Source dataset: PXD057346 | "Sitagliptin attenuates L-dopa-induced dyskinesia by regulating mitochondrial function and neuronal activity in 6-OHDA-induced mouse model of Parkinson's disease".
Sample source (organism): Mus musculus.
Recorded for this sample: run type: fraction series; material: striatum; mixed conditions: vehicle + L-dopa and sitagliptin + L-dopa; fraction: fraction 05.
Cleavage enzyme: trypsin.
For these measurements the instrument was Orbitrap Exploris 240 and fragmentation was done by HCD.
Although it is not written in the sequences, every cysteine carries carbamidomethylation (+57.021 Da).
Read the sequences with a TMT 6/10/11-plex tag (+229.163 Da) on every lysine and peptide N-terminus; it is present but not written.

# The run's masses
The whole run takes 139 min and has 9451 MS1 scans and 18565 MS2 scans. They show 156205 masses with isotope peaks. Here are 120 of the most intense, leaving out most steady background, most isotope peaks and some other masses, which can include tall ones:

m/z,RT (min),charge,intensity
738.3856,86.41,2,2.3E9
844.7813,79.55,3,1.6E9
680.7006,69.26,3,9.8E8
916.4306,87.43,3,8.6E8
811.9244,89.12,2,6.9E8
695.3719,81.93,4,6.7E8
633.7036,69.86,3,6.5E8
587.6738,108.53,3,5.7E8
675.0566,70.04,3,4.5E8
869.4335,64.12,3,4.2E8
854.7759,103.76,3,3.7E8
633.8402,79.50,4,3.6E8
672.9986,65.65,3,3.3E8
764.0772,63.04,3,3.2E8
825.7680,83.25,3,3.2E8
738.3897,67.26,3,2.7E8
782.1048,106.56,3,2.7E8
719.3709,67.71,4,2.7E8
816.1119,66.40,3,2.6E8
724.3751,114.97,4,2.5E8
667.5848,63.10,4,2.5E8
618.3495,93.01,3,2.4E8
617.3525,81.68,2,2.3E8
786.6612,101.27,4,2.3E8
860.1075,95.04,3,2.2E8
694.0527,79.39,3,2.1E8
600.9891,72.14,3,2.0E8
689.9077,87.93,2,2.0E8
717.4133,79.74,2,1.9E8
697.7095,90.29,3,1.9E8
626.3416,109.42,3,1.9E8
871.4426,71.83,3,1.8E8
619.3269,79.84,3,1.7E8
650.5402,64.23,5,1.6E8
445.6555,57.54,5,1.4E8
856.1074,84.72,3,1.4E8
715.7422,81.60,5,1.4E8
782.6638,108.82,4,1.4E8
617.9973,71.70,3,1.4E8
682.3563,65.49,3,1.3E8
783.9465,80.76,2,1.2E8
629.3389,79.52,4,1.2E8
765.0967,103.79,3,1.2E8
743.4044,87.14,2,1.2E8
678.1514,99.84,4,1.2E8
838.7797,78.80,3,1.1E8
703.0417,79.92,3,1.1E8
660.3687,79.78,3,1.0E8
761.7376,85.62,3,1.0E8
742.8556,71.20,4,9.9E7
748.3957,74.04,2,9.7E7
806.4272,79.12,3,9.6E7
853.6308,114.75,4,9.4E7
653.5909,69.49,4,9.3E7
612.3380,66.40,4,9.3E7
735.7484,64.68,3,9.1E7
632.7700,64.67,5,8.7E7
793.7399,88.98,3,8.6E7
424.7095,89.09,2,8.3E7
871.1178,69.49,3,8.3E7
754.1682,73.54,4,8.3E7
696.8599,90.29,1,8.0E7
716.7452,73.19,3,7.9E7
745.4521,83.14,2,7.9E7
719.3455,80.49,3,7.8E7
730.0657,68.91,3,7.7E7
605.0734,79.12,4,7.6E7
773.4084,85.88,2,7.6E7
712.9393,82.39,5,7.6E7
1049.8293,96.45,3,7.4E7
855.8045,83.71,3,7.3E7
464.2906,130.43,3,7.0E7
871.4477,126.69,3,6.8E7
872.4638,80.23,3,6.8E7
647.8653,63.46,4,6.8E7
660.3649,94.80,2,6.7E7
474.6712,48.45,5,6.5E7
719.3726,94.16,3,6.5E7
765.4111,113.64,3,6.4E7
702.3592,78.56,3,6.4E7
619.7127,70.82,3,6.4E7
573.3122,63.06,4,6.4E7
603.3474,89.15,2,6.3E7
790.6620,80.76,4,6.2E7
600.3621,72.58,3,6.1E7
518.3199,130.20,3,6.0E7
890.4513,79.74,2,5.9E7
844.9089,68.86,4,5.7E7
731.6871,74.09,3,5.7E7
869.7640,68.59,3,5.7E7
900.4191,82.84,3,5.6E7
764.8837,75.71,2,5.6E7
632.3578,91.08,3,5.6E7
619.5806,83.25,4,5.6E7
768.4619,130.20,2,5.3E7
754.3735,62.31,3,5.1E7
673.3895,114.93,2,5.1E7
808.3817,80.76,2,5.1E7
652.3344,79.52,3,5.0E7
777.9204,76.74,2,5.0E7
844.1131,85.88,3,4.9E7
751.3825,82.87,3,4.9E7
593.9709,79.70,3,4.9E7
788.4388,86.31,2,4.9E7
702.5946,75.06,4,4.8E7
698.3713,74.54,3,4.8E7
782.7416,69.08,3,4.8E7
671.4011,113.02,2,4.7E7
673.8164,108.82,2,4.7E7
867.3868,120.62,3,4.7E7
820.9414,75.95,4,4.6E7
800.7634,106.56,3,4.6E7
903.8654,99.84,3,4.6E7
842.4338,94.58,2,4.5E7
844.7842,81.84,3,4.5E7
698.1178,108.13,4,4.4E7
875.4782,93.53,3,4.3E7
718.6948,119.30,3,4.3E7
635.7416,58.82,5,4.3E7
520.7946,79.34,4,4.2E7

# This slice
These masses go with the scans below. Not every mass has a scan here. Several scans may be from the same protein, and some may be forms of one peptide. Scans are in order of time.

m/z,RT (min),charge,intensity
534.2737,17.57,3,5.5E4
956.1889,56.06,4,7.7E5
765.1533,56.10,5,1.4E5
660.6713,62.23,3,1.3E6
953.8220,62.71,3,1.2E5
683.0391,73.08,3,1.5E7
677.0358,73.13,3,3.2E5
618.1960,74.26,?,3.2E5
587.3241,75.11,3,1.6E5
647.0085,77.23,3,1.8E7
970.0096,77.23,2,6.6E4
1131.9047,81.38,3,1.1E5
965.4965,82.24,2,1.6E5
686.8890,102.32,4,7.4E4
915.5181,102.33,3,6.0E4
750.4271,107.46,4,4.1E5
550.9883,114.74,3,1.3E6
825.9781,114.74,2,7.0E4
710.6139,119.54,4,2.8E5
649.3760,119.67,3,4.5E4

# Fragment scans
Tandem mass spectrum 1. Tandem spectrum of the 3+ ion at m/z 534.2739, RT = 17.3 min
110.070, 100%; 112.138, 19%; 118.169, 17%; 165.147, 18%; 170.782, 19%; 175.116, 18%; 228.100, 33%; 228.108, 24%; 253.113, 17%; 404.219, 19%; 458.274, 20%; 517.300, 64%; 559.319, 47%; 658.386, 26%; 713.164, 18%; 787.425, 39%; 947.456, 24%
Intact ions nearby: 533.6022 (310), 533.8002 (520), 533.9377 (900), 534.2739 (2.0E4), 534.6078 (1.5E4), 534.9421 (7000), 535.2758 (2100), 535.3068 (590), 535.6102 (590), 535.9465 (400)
Labelled peaks: 110.07 is imm. H, 175.12 is y1, 404.22 is y4, 458.27 is b2, 517.30 is y5, 559.32 is b3, 658.39 is b4, 787.43 is b5, 947.46 is b6
Top candidate: EVTVECHIAGTR 99%
Protein: Sodium/potassium-transporting ATPase subunit beta-3 (Atp1b3, P97370)

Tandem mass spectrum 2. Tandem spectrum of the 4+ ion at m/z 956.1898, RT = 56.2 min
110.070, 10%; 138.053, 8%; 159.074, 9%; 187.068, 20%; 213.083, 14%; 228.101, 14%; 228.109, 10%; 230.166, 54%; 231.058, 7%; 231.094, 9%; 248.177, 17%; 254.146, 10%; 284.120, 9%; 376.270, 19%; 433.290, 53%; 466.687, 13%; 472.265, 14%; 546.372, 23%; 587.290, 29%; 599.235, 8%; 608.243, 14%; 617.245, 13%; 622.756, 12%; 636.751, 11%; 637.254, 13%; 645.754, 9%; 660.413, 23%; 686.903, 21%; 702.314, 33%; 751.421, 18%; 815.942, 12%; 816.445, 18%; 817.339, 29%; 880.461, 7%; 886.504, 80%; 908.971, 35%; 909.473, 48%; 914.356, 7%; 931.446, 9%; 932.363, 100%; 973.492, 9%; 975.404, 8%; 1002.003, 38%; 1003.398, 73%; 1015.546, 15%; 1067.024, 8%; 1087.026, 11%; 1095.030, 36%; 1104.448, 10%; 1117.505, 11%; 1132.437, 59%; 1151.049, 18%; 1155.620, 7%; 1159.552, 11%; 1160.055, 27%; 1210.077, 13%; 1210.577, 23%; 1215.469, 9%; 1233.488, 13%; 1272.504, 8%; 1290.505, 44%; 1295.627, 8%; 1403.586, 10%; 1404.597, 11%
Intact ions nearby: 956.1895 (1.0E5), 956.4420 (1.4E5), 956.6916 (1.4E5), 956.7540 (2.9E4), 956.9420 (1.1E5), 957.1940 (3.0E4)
Labelled peaks: 159.07 is internal TG, 187.07 is internal DA, 213.08 is internal ET-H2O, 230.17 is intact tag, 231.06 is internal DD, 231.09 is internal ET, 376.27 is y1, 433.29 is y2, 472.27 is b3, 546.37 is y3, 587.29 is b4, 660.41 is y4, 686.90 is y8^2, 702.31 is b5, 751.42 is y9^2, 815.94 is y10^2, 816.45 is y10^2 13C, 817.34 is b6, 880.46 is y11^2, 886.50 is y6, 908.97 is y12^2, 909.47 is y12^2 13C, 914.36 is b7-H2O, 932.36 is b7, 973.49 is y13^2, 975.40 is a8, 1002.00 is y14^2, 1003.40 is b8, 1015.55 is y7, 1095.03 is y16^2, 1104.45 is a9, 1117.51 is y27^3, 1132.44 is b9, 1151.05 is y17-NH3^2, 1159.55 is y17^2, 1160.06 is y17^2 13C, 1210.08 is y18^2, 1210.58 is y18^2 13C, 1215.47 is b10-H2O, 1233.49 is b10, 1272.50 is b11-H2O, 1290.51 is b11, 1403.59 is b12, 1404.60 is b12 13C
Top candidate: GGQDDDDAETGLTEGEGEGEEEKEPENLGK 99%
Protein: Synaptotagmin-2 (Syt2, P46097)

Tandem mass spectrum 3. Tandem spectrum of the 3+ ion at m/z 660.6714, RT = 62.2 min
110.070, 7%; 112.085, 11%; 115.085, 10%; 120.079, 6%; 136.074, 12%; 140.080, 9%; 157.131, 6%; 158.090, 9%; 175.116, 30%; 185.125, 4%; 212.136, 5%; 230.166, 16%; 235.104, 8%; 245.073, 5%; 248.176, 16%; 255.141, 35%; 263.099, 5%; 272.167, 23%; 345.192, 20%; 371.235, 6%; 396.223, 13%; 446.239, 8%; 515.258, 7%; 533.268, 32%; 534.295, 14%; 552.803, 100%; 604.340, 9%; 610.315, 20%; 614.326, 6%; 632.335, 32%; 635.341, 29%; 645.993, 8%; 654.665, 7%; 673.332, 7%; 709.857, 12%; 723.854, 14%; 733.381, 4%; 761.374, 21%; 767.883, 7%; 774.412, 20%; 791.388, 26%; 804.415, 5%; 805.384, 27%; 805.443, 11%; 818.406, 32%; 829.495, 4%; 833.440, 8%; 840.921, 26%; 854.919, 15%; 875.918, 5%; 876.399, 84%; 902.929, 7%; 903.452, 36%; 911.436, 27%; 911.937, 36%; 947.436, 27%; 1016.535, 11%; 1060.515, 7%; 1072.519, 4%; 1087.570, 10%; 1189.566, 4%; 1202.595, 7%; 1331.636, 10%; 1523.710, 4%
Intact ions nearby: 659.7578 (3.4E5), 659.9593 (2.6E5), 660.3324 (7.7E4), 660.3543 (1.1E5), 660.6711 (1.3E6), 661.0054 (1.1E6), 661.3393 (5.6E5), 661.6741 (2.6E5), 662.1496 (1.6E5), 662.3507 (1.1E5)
Labelled peaks: 112.09 is imm. R-NH3, 136.07 is imm. Y, 157.13 is internal AL-CO, 158.09 is y1-NH3, 175.12 is y1, 185.13 is internal AL, 230.17 is intact tag, 245.07 is internal ED, 255.14 is y2-NH3, 272.17 is y2, 345.19 is b1, 371.24 is y3, 396.22 is y6^2, 446.24 is b2, 515.26 is b3-H2O, 533.27 is b3, 534.30 is y4, 552.80 is y9^2, 604.34 is a4, 610.32 is y10^2, 614.33 is b4-H2O, 632.34 is b4, 635.34 is y5, 654.67 is precursor-H2O^3, 673.33 is b10^2, 723.85 is b11^2, 733.38 is a5, 761.37 is b5, 767.88 is y13^2, 774.41 is y6-NH3, 805.38 is b12^2, 818.41 is y14^2, 854.92 is b13^2, 876.40 is b6, 903.45 is b14^2, 947.44 is b7, 1016.54 is y8-NH3, 1060.52 is b8, 1087.57 is y9-NH3, 1189.57 is b9, 1202.60 is y10-NH3, 1331.64 is y11-NH3
Top candidate: DTSVEDALERTYVPR 99%
Protein: Large ribosomal subunit protein uL24m (Mrpl24, Q9CQ06)

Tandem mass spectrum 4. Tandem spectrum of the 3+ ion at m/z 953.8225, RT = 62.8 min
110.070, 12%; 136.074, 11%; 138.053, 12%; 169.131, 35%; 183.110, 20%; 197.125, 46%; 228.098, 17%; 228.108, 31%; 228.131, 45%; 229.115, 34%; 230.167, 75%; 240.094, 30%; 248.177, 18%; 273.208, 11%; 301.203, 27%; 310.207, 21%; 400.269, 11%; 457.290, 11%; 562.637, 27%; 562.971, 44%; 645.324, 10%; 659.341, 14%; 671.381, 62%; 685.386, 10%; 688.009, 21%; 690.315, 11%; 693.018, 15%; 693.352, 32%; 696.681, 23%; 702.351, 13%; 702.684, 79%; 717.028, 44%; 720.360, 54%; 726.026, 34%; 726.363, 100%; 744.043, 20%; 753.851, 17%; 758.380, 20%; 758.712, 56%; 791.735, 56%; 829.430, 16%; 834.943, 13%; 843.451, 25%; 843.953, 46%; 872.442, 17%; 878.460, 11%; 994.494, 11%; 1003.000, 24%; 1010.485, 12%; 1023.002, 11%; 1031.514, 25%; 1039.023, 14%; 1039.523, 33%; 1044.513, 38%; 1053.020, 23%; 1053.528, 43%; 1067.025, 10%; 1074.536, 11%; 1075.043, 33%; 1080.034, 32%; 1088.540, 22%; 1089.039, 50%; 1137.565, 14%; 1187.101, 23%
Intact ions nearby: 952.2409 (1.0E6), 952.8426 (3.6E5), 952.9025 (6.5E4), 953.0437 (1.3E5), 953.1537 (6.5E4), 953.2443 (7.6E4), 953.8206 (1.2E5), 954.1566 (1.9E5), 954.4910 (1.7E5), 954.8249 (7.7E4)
Labelled peaks: 228.13 is y2-H2O, 229.12 is y2-NH3, 230.17 is intact tag, 273.21 is a1, 301.20 is b1, 400.27 is b2, 457.29 is b3, 671.38 is b5, 834.94 is b12-NH3^2, 843.45 is b12^2, 843.95 is b12^2 13C, 1044.51 is b16-NH3^2, 1053.02 is b16^2, 1053.53 is b16^2 13C, 1080.03 is b17-NH3^2, 1088.54 is b17^2, 1089.04 is b17^2 13C
Top candidate: AVGVDGAERKEDCSATAPVLEQV 90%
Protein: Isoform 2 of PHD finger protein 20-like protein 1 (Phf20l1, Q8CCJ9-2)

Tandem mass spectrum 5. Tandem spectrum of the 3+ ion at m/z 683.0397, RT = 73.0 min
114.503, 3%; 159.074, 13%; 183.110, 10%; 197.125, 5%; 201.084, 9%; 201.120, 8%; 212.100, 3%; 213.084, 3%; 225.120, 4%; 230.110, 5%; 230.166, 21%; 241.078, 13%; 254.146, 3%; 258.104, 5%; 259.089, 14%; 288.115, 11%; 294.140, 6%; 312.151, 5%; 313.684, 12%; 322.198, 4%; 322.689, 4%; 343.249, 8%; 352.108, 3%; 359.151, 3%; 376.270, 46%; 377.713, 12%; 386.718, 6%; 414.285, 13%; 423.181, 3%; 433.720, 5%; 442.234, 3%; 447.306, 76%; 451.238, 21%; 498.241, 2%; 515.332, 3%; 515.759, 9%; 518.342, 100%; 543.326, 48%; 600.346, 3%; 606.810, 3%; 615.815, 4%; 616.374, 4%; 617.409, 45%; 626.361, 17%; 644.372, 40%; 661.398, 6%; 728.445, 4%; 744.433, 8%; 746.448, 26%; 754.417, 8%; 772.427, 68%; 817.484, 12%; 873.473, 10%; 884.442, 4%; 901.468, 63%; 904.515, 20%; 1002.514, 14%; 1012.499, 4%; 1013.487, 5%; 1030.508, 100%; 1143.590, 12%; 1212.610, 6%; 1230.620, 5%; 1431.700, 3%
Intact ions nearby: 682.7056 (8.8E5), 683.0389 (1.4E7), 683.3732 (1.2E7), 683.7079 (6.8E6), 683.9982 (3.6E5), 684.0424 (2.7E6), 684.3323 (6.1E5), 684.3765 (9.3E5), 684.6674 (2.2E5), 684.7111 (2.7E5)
Labelled peaks: 159.07 is internal SA, 183.11 is internal IS-H2O, 201.08 is internal AE, 201.12 is internal IS, 212.10 is internal TQ-H2O, 230.11 is internal TQ, 230.17 is intact tag, 241.08 is internal EE-H2O, 258.10 is internal QE, 259.09 is internal EE, 288.12 is internal SAE, 343.25 is b1, 359.15 is internal ETQ, 376.27 is y1, 414.29 is b2, 447.31 is y2, 515.33 is a3, 518.34 is y3, 543.33 is b3, 616.37 is a4, 617.41 is y4, 626.36 is b4-H2O, 644.37 is b4, 728.45 is y5-H2O, 744.43 is a5, 746.45 is y5, 754.42 is b5-H2O, 772.43 is b5, 817.48 is y6, 873.47 is a6, 884.44 is b6-NH3, 901.47 is b6, 904.52 is y7, 1002.51 is a7, 1012.50 is b7-H2O, 1013.49 is b7-NH3, 1030.51 is b7, 1143.59 is b8, 1212.61 is b9-H2O, 1230.62 is b9
Top candidate: LAETQEEISAEVAAK 99%
Protein: Putative RNA-binding protein Luc7-like 2 (Luc7l2, Q7TNC4)

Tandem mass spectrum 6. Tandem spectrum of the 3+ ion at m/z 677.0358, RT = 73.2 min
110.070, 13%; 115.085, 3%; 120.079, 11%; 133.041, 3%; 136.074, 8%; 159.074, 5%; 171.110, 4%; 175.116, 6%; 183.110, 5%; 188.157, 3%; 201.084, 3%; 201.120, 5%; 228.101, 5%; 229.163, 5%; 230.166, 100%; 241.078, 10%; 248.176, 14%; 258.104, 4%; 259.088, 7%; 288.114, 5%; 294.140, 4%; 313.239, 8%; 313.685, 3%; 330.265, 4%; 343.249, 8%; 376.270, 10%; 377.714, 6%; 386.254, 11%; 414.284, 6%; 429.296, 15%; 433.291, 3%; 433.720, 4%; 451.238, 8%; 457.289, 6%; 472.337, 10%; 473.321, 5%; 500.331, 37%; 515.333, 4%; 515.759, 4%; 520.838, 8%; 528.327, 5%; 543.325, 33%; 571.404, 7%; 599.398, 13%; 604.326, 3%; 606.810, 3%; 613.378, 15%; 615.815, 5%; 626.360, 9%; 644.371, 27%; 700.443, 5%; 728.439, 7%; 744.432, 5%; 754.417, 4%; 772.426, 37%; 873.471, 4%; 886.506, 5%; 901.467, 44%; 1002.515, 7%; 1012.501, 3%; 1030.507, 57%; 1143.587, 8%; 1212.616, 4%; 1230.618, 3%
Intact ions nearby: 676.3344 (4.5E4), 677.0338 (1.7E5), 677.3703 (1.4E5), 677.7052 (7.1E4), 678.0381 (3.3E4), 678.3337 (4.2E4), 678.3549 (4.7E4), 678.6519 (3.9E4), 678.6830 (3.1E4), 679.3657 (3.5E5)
Labelled peaks: no ion series assigned
Top candidate: none found

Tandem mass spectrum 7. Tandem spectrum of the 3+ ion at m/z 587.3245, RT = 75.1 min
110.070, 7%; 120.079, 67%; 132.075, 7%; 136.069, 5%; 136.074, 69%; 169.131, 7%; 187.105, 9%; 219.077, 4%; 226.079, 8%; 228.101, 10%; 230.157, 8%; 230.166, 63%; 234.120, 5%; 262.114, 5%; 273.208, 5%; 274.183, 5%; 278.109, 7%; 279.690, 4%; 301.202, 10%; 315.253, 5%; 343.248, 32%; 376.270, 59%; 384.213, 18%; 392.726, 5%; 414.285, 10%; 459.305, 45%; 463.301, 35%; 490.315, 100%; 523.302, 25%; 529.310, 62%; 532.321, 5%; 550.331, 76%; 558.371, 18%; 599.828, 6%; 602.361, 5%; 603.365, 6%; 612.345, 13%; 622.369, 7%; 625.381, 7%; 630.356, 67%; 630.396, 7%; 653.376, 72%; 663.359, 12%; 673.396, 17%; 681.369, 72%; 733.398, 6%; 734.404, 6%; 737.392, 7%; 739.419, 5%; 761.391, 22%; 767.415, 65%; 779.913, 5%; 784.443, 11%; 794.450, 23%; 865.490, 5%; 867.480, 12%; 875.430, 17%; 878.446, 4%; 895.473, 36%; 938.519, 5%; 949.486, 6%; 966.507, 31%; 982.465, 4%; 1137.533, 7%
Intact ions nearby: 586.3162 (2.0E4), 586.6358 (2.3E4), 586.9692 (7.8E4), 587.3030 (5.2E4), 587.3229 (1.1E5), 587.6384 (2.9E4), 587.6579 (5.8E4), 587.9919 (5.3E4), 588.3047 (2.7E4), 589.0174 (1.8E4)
Labelled peaks: 120.08 is imm. F, 136.07 is imm. Y, 219.08 is internal MS, 230.17 is intact tag, 278.11 is internal YN, 315.25 is a1, 343.25 is b1, 376.27 is y1, 463.30 is y2, 490.32 is b2, 532.32 is y3-H2O, 550.33 is y3, 625.38 is a3, 653.38 is b3, 663.36 is y4-H2O, 681.37 is y4, 739.42 is a4, 767.42 is b4, 794.45 is y5, 865.49 is y6, 867.48 is a5, 878.45 is b5-NH3, 895.47 is b5, 938.52 is a6, 949.49 is b6-NH3, 966.51 is b6
Top candidate: IFYNQAIMSSK 99%
Protein: Methylcrotonoyl-CoA carboxylase beta chain, mitochondrial (Mccc2, Q3ULD5)
Probable second peptide in the scan: ALDTMNFDVM[+15.9949]K [z=3] - 414.29 is b2, 523.30 is y2, 529.31 is b3, 622.37 is y3, 630.36 is b4, 737.39 is y4, 761.39 is b5, 875.43 is b6, 1137.53 is b8

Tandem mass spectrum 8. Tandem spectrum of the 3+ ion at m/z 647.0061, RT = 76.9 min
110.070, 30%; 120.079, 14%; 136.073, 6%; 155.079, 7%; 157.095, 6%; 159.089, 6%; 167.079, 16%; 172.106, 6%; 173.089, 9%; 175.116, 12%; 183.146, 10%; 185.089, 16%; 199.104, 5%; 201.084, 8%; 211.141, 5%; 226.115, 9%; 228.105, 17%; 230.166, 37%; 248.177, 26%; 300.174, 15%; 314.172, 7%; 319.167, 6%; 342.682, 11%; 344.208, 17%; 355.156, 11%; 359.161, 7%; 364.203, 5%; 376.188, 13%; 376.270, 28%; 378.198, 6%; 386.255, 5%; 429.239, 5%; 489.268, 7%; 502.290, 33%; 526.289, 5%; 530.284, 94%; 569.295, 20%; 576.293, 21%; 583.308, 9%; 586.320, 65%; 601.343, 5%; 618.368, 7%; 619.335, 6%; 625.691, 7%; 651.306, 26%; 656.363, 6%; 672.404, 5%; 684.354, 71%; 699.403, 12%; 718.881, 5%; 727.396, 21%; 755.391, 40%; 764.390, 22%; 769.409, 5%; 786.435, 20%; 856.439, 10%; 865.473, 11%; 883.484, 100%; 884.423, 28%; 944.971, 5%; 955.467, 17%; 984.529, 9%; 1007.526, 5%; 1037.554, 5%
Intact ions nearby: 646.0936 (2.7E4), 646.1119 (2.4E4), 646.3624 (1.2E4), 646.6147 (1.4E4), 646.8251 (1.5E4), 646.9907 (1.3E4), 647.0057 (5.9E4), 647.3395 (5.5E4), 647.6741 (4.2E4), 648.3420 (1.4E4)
Labelled peaks: 155.08 is internal PG, 157.10 is internal PS-CO, 159.09 is imm. W, 167.08 is internal PS-H2O, 173.09 is internal AT, 175.12 is y1, 183.15 is internal LP-CO, 185.09 is internal PS, 199.10 is internal TP, 201.08 is internal AE, 211.14 is internal LP, 226.12 is internal PGA, 230.17 is intact tag, 319.17 is y3, 344.21 is b2, 355.16 is internal PGAE, 359.16 is y4-NH3, 376.19 is y4, 489.27 is y5, 502.29 is a3, 530.28 is b3, 569.30 is y6-NH3, 586.32 is y6, 656.36 is a5, 684.35 is b5, 699.40 is y7, 727.40 is a6, 755.39 is b6, 769.41 is y8-NH3, 786.44 is y8, 865.47 is y9-H2O, 883.48 is y9, 955.47 is b8, 984.53 is y10, 1037.55 is y11-H2O
Top candidate: GGWPGAEATPSLPLGGSR 99%
Protein: Transcription factor BTF3 (Btf3, Q64152)

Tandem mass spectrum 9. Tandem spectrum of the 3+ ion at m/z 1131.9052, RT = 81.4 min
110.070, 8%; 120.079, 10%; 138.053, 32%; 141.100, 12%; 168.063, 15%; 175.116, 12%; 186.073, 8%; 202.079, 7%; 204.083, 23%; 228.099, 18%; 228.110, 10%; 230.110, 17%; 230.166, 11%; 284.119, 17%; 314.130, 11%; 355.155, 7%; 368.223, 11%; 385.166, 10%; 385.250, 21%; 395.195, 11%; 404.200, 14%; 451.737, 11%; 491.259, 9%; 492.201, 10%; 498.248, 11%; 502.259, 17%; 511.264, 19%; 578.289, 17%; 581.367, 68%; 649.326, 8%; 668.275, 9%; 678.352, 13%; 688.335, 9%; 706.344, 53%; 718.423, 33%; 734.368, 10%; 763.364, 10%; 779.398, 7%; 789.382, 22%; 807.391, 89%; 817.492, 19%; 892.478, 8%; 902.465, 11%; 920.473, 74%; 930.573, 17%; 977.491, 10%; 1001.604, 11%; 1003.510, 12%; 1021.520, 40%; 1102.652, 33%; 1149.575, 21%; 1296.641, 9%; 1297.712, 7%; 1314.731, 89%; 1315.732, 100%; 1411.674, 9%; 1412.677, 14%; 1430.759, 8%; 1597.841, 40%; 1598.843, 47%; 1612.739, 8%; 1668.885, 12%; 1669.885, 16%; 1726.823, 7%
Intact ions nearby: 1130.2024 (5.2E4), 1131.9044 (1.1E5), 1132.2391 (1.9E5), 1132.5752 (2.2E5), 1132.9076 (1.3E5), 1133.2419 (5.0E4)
Labelled peaks: 110.07 is imm. H, 120.08 is imm. F, 175.12 is y1, 202.08 is internal SN, 230.11 is internal QT, 230.17 is intact tag, 284.12 is internal PAD, 314.13 is internal PDT, 355.16 is internal APAD, 368.22 is y3-NH3, 385.17 is internal PDTA, 385.25 is y3, 491.26 is b3, 492.20 is internal TQFD, 498.25 is internal PDTAI, 578.29 is b4, 581.37 is y5, 678.35 is a5, 688.34 is b5-H2O, 706.34 is b5, 718.42 is y6, 779.40 is a6, 789.38 is b6-H2O, 807.39 is b6, 817.49 is y7, 892.48 is a7, 902.47 is b7-H2O, 920.47 is b7, 930.57 is y8, 1001.60 is y9, 1003.51 is b8-H2O, 1021.52 is b8, 1102.65 is y10, 1149.58 is b9, 1296.64 is b10, 1297.71 is y12-NH3, 1314.73 is y12, 1315.73 is y12 13C, 1411.67 is b11, 1412.68 is b11 13C, 1597.84 is y15, 1598.84 is y15 13C, 1612.74 is b13, 1668.89 is y16, 1669.89 is y16 13C
Top candidate: SSSSQTLTQFDSNIAPADPDTAIVHPVPIR 99%
Protein: RalBP1-associated Eps domain-containing protein 1 (Reps1, O54916)

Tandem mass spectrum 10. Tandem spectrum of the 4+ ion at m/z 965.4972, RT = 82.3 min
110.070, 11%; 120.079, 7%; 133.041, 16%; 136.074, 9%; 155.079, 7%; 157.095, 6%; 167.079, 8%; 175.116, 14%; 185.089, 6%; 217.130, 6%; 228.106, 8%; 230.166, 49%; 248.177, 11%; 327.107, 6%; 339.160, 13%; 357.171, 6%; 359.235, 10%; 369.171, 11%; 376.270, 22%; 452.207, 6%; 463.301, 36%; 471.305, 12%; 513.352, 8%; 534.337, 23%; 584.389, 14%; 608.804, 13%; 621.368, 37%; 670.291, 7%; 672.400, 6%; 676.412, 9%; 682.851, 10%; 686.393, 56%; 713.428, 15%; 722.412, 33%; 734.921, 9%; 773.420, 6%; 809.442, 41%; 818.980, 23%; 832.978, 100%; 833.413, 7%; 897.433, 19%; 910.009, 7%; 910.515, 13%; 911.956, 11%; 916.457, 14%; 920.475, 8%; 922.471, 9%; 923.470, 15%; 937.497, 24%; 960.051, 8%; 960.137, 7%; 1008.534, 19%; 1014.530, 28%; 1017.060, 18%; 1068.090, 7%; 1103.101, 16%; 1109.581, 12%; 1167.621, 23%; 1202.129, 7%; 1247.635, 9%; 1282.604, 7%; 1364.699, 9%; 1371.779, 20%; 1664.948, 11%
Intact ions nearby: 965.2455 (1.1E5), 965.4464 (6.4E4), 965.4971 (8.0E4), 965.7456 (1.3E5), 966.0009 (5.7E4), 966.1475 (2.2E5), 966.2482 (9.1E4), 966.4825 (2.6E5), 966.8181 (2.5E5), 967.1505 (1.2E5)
Labelled peaks: no ion series assigned
Top candidate: no confident match

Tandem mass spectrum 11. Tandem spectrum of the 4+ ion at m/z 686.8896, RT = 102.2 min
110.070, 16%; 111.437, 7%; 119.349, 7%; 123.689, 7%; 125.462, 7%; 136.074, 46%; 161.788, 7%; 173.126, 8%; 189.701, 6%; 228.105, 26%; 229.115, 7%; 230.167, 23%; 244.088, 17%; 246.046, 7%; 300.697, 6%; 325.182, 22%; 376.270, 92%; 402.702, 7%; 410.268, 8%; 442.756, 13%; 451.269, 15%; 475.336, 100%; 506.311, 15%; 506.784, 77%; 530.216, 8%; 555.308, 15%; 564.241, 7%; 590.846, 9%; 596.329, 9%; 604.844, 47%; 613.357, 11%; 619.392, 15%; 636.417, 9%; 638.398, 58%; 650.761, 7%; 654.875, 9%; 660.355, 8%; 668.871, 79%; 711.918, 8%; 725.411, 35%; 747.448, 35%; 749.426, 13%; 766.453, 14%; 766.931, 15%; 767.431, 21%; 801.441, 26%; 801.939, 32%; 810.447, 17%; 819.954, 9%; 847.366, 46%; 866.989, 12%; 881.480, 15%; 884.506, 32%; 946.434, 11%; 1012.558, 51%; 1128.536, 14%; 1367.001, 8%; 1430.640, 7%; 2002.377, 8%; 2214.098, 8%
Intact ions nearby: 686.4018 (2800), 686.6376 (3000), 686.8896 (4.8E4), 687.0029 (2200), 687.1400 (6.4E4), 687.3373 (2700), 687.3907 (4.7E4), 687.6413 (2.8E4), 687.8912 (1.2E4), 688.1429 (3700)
Labelled peaks: 110.07 is imm. H, 136.07 is imm. Y, 229.12 is internal LD, 230.17 is intact tag, 244.09 is internal DQ, 325.18 is internal QPV, 376.27 is y1, 442.76 is b5^2, 475.34 is y2, 506.31 is b2, 506.78 is b6^2, 555.31 is b7^2, 596.33 is b8-NH3^2, 604.84 is b8^2, 619.39 is b3, 638.40 is y3, 660.36 is b9-NH3^2, 668.87 is b9^2, 725.41 is b10^2, 747.45 is b4, 749.43 is y4-NH3, 766.45 is y4, 766.93 is b11-H2O^2, 767.43 is b11-H2O^2 13C, 810.45 is b12-H2O^2, 866.99 is y13^2, 881.48 is y5, 884.51 is b5, 1012.56 is b6
Top candidate: YLLQHQPVQLTSLLDQYVK 99%
Protein: Large ribosomal subunit protein uL10m (Mrpl10, Q3TBW2)

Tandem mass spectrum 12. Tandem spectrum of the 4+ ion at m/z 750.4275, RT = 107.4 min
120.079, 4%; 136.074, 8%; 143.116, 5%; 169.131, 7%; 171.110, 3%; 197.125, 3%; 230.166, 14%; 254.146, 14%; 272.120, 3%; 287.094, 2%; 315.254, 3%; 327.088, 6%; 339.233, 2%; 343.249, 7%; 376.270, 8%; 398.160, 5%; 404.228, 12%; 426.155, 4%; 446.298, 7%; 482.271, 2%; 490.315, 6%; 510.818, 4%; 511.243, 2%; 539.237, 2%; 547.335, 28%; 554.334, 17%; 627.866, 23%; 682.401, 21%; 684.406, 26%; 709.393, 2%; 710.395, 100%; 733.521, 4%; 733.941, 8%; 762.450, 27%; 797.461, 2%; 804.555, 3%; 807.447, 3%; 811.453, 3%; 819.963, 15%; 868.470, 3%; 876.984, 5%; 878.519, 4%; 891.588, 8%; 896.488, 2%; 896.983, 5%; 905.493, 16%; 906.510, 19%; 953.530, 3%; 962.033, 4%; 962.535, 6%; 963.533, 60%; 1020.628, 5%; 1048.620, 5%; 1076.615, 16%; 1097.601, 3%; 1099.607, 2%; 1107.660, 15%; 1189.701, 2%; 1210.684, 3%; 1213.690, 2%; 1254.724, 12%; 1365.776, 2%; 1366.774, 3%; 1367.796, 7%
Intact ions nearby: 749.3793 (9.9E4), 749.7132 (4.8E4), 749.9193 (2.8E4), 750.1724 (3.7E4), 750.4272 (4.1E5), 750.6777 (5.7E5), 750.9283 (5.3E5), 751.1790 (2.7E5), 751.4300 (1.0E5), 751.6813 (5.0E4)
Labelled peaks: 120.08 is imm. F, 136.07 is imm. Y, 143.12 is internal GI-CO, 169.13 is internal PV-CO, 171.11 is internal GI, 197.13 is internal PV, 230.17 is intact tag, 254.15 is internal PVG, 272.12 is internal N[+0.9840]GV, 287.09 is internal GNN[+0.9840], 315.25 is a1, 343.25 is b1, 376.27 is y1, 446.30 is y4^2, 490.32 is b2, 510.82 is y5^2, 547.34 is b3, 554.33 is y6^2, 627.87 is y7^2, 682.40 is a4, 684.41 is y8^2, 710.40 is b4, 733.52 is y2, 733.94 is y9^2, 762.45 is y10^2, 804.56 is y3, 807.45 is b5, 811.45 is y11-NH3^2, 819.96 is y11^2, 868.47 is y12-NH3^2, 876.98 is y12^2, 878.52 is a6, 891.59 is y4, 896.49 is y13-H2O^2, 896.98 is y13-NH3^2, 905.49 is y13^2, 906.51 is b6, 953.53 is y14-NH3^2, 962.03 is y14^2, 962.54 is y14^2 13C, 963.53 is b7, 1020.63 is y5, 1048.62 is a8, 1076.62 is b8, 1107.66 is y6, 1189.70 is b9, 1254.72 is y7, 1367.80 is y8
Top candidate: IFGYPVGIIGNN[+0.9840]GVLFSESAKK 98%
Protein: Methylcrotonoyl-CoA carboxylase beta chain, mitochondrial (Mccc2, Q3ULD5)

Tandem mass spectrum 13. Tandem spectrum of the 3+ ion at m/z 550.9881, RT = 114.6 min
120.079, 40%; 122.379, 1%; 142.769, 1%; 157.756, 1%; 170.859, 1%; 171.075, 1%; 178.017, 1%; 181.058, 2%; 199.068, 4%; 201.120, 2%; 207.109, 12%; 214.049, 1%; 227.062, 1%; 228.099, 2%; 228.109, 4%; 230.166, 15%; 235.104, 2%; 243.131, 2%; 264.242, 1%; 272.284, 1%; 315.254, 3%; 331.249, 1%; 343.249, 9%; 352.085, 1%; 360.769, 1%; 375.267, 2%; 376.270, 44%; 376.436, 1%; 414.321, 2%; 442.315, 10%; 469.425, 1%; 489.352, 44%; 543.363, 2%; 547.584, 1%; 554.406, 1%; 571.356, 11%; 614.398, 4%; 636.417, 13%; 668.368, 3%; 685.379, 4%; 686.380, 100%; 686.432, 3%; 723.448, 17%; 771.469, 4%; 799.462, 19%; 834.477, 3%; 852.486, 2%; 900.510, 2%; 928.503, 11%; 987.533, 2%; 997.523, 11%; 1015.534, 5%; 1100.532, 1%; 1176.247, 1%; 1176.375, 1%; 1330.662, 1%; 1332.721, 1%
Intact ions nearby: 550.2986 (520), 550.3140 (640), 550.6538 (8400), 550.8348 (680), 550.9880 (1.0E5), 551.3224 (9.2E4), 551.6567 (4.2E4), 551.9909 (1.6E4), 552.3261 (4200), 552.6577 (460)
Labelled peaks: 120.08 is imm. F, 207.11 is internal SF-CO, 230.17 is intact tag, 235.10 is internal SF, 243.13 is internal LE, 315.25 is a1, 343.25 is b1, 376.27 is y1, 414.32 is a2, 442.32 is b2, 489.35 is y2, 543.36 is a3, 571.36 is b3, 636.42 is y3, 668.37 is b4-H2O, 686.38 is b4, 723.45 is y4, 771.47 is a5, 799.46 is b5, 834.48 is y5-H2O, 852.49 is y5, 900.51 is a6, 928.50 is b6, 987.53 is a7, 997.52 is b7-H2O, 1015.53 is b7
Top candidate: LVEDLESFLK 99%
Protein: Sodium/potassium-transporting ATPase subunit beta-3 (Atp1b3, P97370)

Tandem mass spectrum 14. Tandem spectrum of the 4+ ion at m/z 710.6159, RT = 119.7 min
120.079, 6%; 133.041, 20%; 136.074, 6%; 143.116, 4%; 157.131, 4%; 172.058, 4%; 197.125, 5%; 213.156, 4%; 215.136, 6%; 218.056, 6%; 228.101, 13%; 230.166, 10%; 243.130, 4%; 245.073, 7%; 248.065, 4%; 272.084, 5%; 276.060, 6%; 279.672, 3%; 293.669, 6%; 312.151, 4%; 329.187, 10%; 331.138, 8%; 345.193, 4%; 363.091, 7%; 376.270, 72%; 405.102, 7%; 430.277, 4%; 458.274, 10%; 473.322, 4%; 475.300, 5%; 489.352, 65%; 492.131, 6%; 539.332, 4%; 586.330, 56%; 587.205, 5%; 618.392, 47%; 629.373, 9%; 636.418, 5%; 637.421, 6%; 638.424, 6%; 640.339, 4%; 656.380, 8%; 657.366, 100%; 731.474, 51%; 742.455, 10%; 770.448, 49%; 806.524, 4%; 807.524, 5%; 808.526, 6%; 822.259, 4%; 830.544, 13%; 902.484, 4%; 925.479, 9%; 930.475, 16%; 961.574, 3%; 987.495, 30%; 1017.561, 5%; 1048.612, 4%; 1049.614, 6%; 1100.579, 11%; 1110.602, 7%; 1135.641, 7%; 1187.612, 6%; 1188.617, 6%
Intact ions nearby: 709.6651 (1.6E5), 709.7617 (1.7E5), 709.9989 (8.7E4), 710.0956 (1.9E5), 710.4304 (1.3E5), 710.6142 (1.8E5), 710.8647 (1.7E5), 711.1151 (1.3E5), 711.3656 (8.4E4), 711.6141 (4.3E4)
Labelled peaks: 133.04 is imm. C(cam), 213.16 is internal VL, 215.14 is internal EL-CO, 218.06 is internal CG, 230.17 is intact tag, 243.13 is internal EL, 245.07 is internal DE, 248.07 is internal SC, 276.06 is internal CD, 331.14 is internal ICG, 345.19 is b1, 363.09 is internal SCD, 376.27 is y1, 405.10 is internal CDE, 430.28 is a2, 458.27 is b2, 489.35 is y2, 492.13 is internal SCDE, 586.33 is b3, 618.39 is y3, 629.37 is a4, 640.34 is b4-NH3, 657.37 is b4, 731.47 is y4, 742.46 is a5, 770.45 is b5, 830.54 is y5, 902.48 is a6, 930.48 is b6, 961.57 is y6, 987.50 is b7, 1048.61 is y7, 1100.58 is b8, 1135.64 is y8, 1187.61 is b9, 1188.62 is b9 13C
Top candidate: DLQAICGLSCDELSSMVLELK 90%
Protein: Thrombospondin-1 (Thbs1, P35441)

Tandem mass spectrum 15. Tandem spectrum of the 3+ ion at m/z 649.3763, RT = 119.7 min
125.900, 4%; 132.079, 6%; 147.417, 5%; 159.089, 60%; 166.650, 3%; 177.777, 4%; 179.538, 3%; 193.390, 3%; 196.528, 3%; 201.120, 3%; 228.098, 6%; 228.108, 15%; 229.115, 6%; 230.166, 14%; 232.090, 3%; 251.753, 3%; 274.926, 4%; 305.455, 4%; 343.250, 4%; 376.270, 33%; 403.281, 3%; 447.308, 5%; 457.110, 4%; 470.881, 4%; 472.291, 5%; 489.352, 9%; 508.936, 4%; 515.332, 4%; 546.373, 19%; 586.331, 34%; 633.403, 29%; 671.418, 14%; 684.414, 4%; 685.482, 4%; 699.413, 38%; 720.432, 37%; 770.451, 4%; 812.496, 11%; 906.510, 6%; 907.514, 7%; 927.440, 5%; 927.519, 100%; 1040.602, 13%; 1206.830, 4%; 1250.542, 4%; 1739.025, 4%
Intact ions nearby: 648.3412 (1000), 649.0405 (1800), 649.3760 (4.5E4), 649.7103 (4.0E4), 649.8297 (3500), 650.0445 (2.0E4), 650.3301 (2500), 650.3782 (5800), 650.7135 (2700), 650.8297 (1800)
Labelled peaks: 159.09 is imm. W, 201.12 is internal LD-CO, 229.12 is internal LD, 230.17 is intact tag, 232.09 is internal SSG, 343.25 is b1, 376.27 is y1, 472.29 is b2, 489.35 is y2, 546.37 is y3, 586.33 is b3, 633.40 is y4, 671.42 is a4, 699.41 is b4, 720.43 is y5, 812.50 is b5, 906.51 is y6, 907.51 is y6 13C, 927.52 is b6, 1040.60 is b7
Top candidate: LENILDIWSSGLK 99%
Protein: Centrosomal protein POC5 (Poc5, Q9DBS8)

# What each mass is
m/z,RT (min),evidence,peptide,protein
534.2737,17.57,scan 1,EVTVECHIAGTR,Atp1b3
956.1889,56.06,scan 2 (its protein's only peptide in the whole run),GGQDDDDAETGLTEGEGEGEEEKEPENLGK,Syt2 (rests on one peptide)
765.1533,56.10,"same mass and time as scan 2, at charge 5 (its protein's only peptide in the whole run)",GGQDDDDAETGLTEGEGEGEEEKEPENLGK,Syt2 (rests on one peptide)
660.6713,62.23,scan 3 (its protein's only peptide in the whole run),DTSVEDALERTYVPR,Mrpl24 (rests on one peptide)
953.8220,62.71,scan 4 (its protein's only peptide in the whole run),AVGVDGAERKEDCSATAPVLEQV,Phf20l1 (rests on one peptide)
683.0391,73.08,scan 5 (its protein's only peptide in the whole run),LAETQEEISAEVAAK,Luc7l2 (rests on one peptide)
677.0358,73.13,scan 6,no label,-
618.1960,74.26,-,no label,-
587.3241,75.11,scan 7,IFYNQAIMSSK,Mccc2
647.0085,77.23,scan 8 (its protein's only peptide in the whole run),GGWPGAEATPSLPLGGSR,Btf3 (rests on one peptide)
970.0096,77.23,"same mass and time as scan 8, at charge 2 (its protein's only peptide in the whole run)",GGWPGAEATPSLPLGGSR,Btf3 (rests on one peptide)
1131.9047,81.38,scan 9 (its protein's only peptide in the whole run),SSSSQTLTQFDSNIAPADPDTAIVHPVPIR,Reps1 (rests on one peptide)
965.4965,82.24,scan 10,no label,-
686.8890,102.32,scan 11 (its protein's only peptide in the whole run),YLLQHQPVQLTSLLDQYVK,Mrpl10 (rests on one peptide)
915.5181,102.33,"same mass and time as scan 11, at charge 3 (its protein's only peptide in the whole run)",YLLQHQPVQLTSLLDQYVK,Mrpl10 (rests on one peptide)
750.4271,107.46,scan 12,IFGYPVGIIGNN[+0.9840]GVLFSESAKK,Mccc2
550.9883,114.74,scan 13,LVEDLESFLK,Atp1b3
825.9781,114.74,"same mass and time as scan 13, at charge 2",LVEDLESFLK,Atp1b3
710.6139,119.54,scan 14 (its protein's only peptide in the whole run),DLQAICGLSCDELSSMVLELK,Thbs1 (rests on one peptide)
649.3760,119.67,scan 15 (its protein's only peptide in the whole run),LENILDIWSSGLK,Poc5 (rests on one peptide)

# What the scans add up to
- Scans 1 and 13: 2 peptides of Sodium/potassium-transporting ATPase subunit beta-3 (Atp1b3, P97370). These scans cover residues 106-115 and 244-255 of its 278 residues.
- Scans 7 and 12: 2 peptides of Methylcrotonoyl-CoA carboxylase beta chain, mitochondrial (Mccc2, Q3ULD5). These scans cover residues 194-204 and 362-383 of its 563 residues.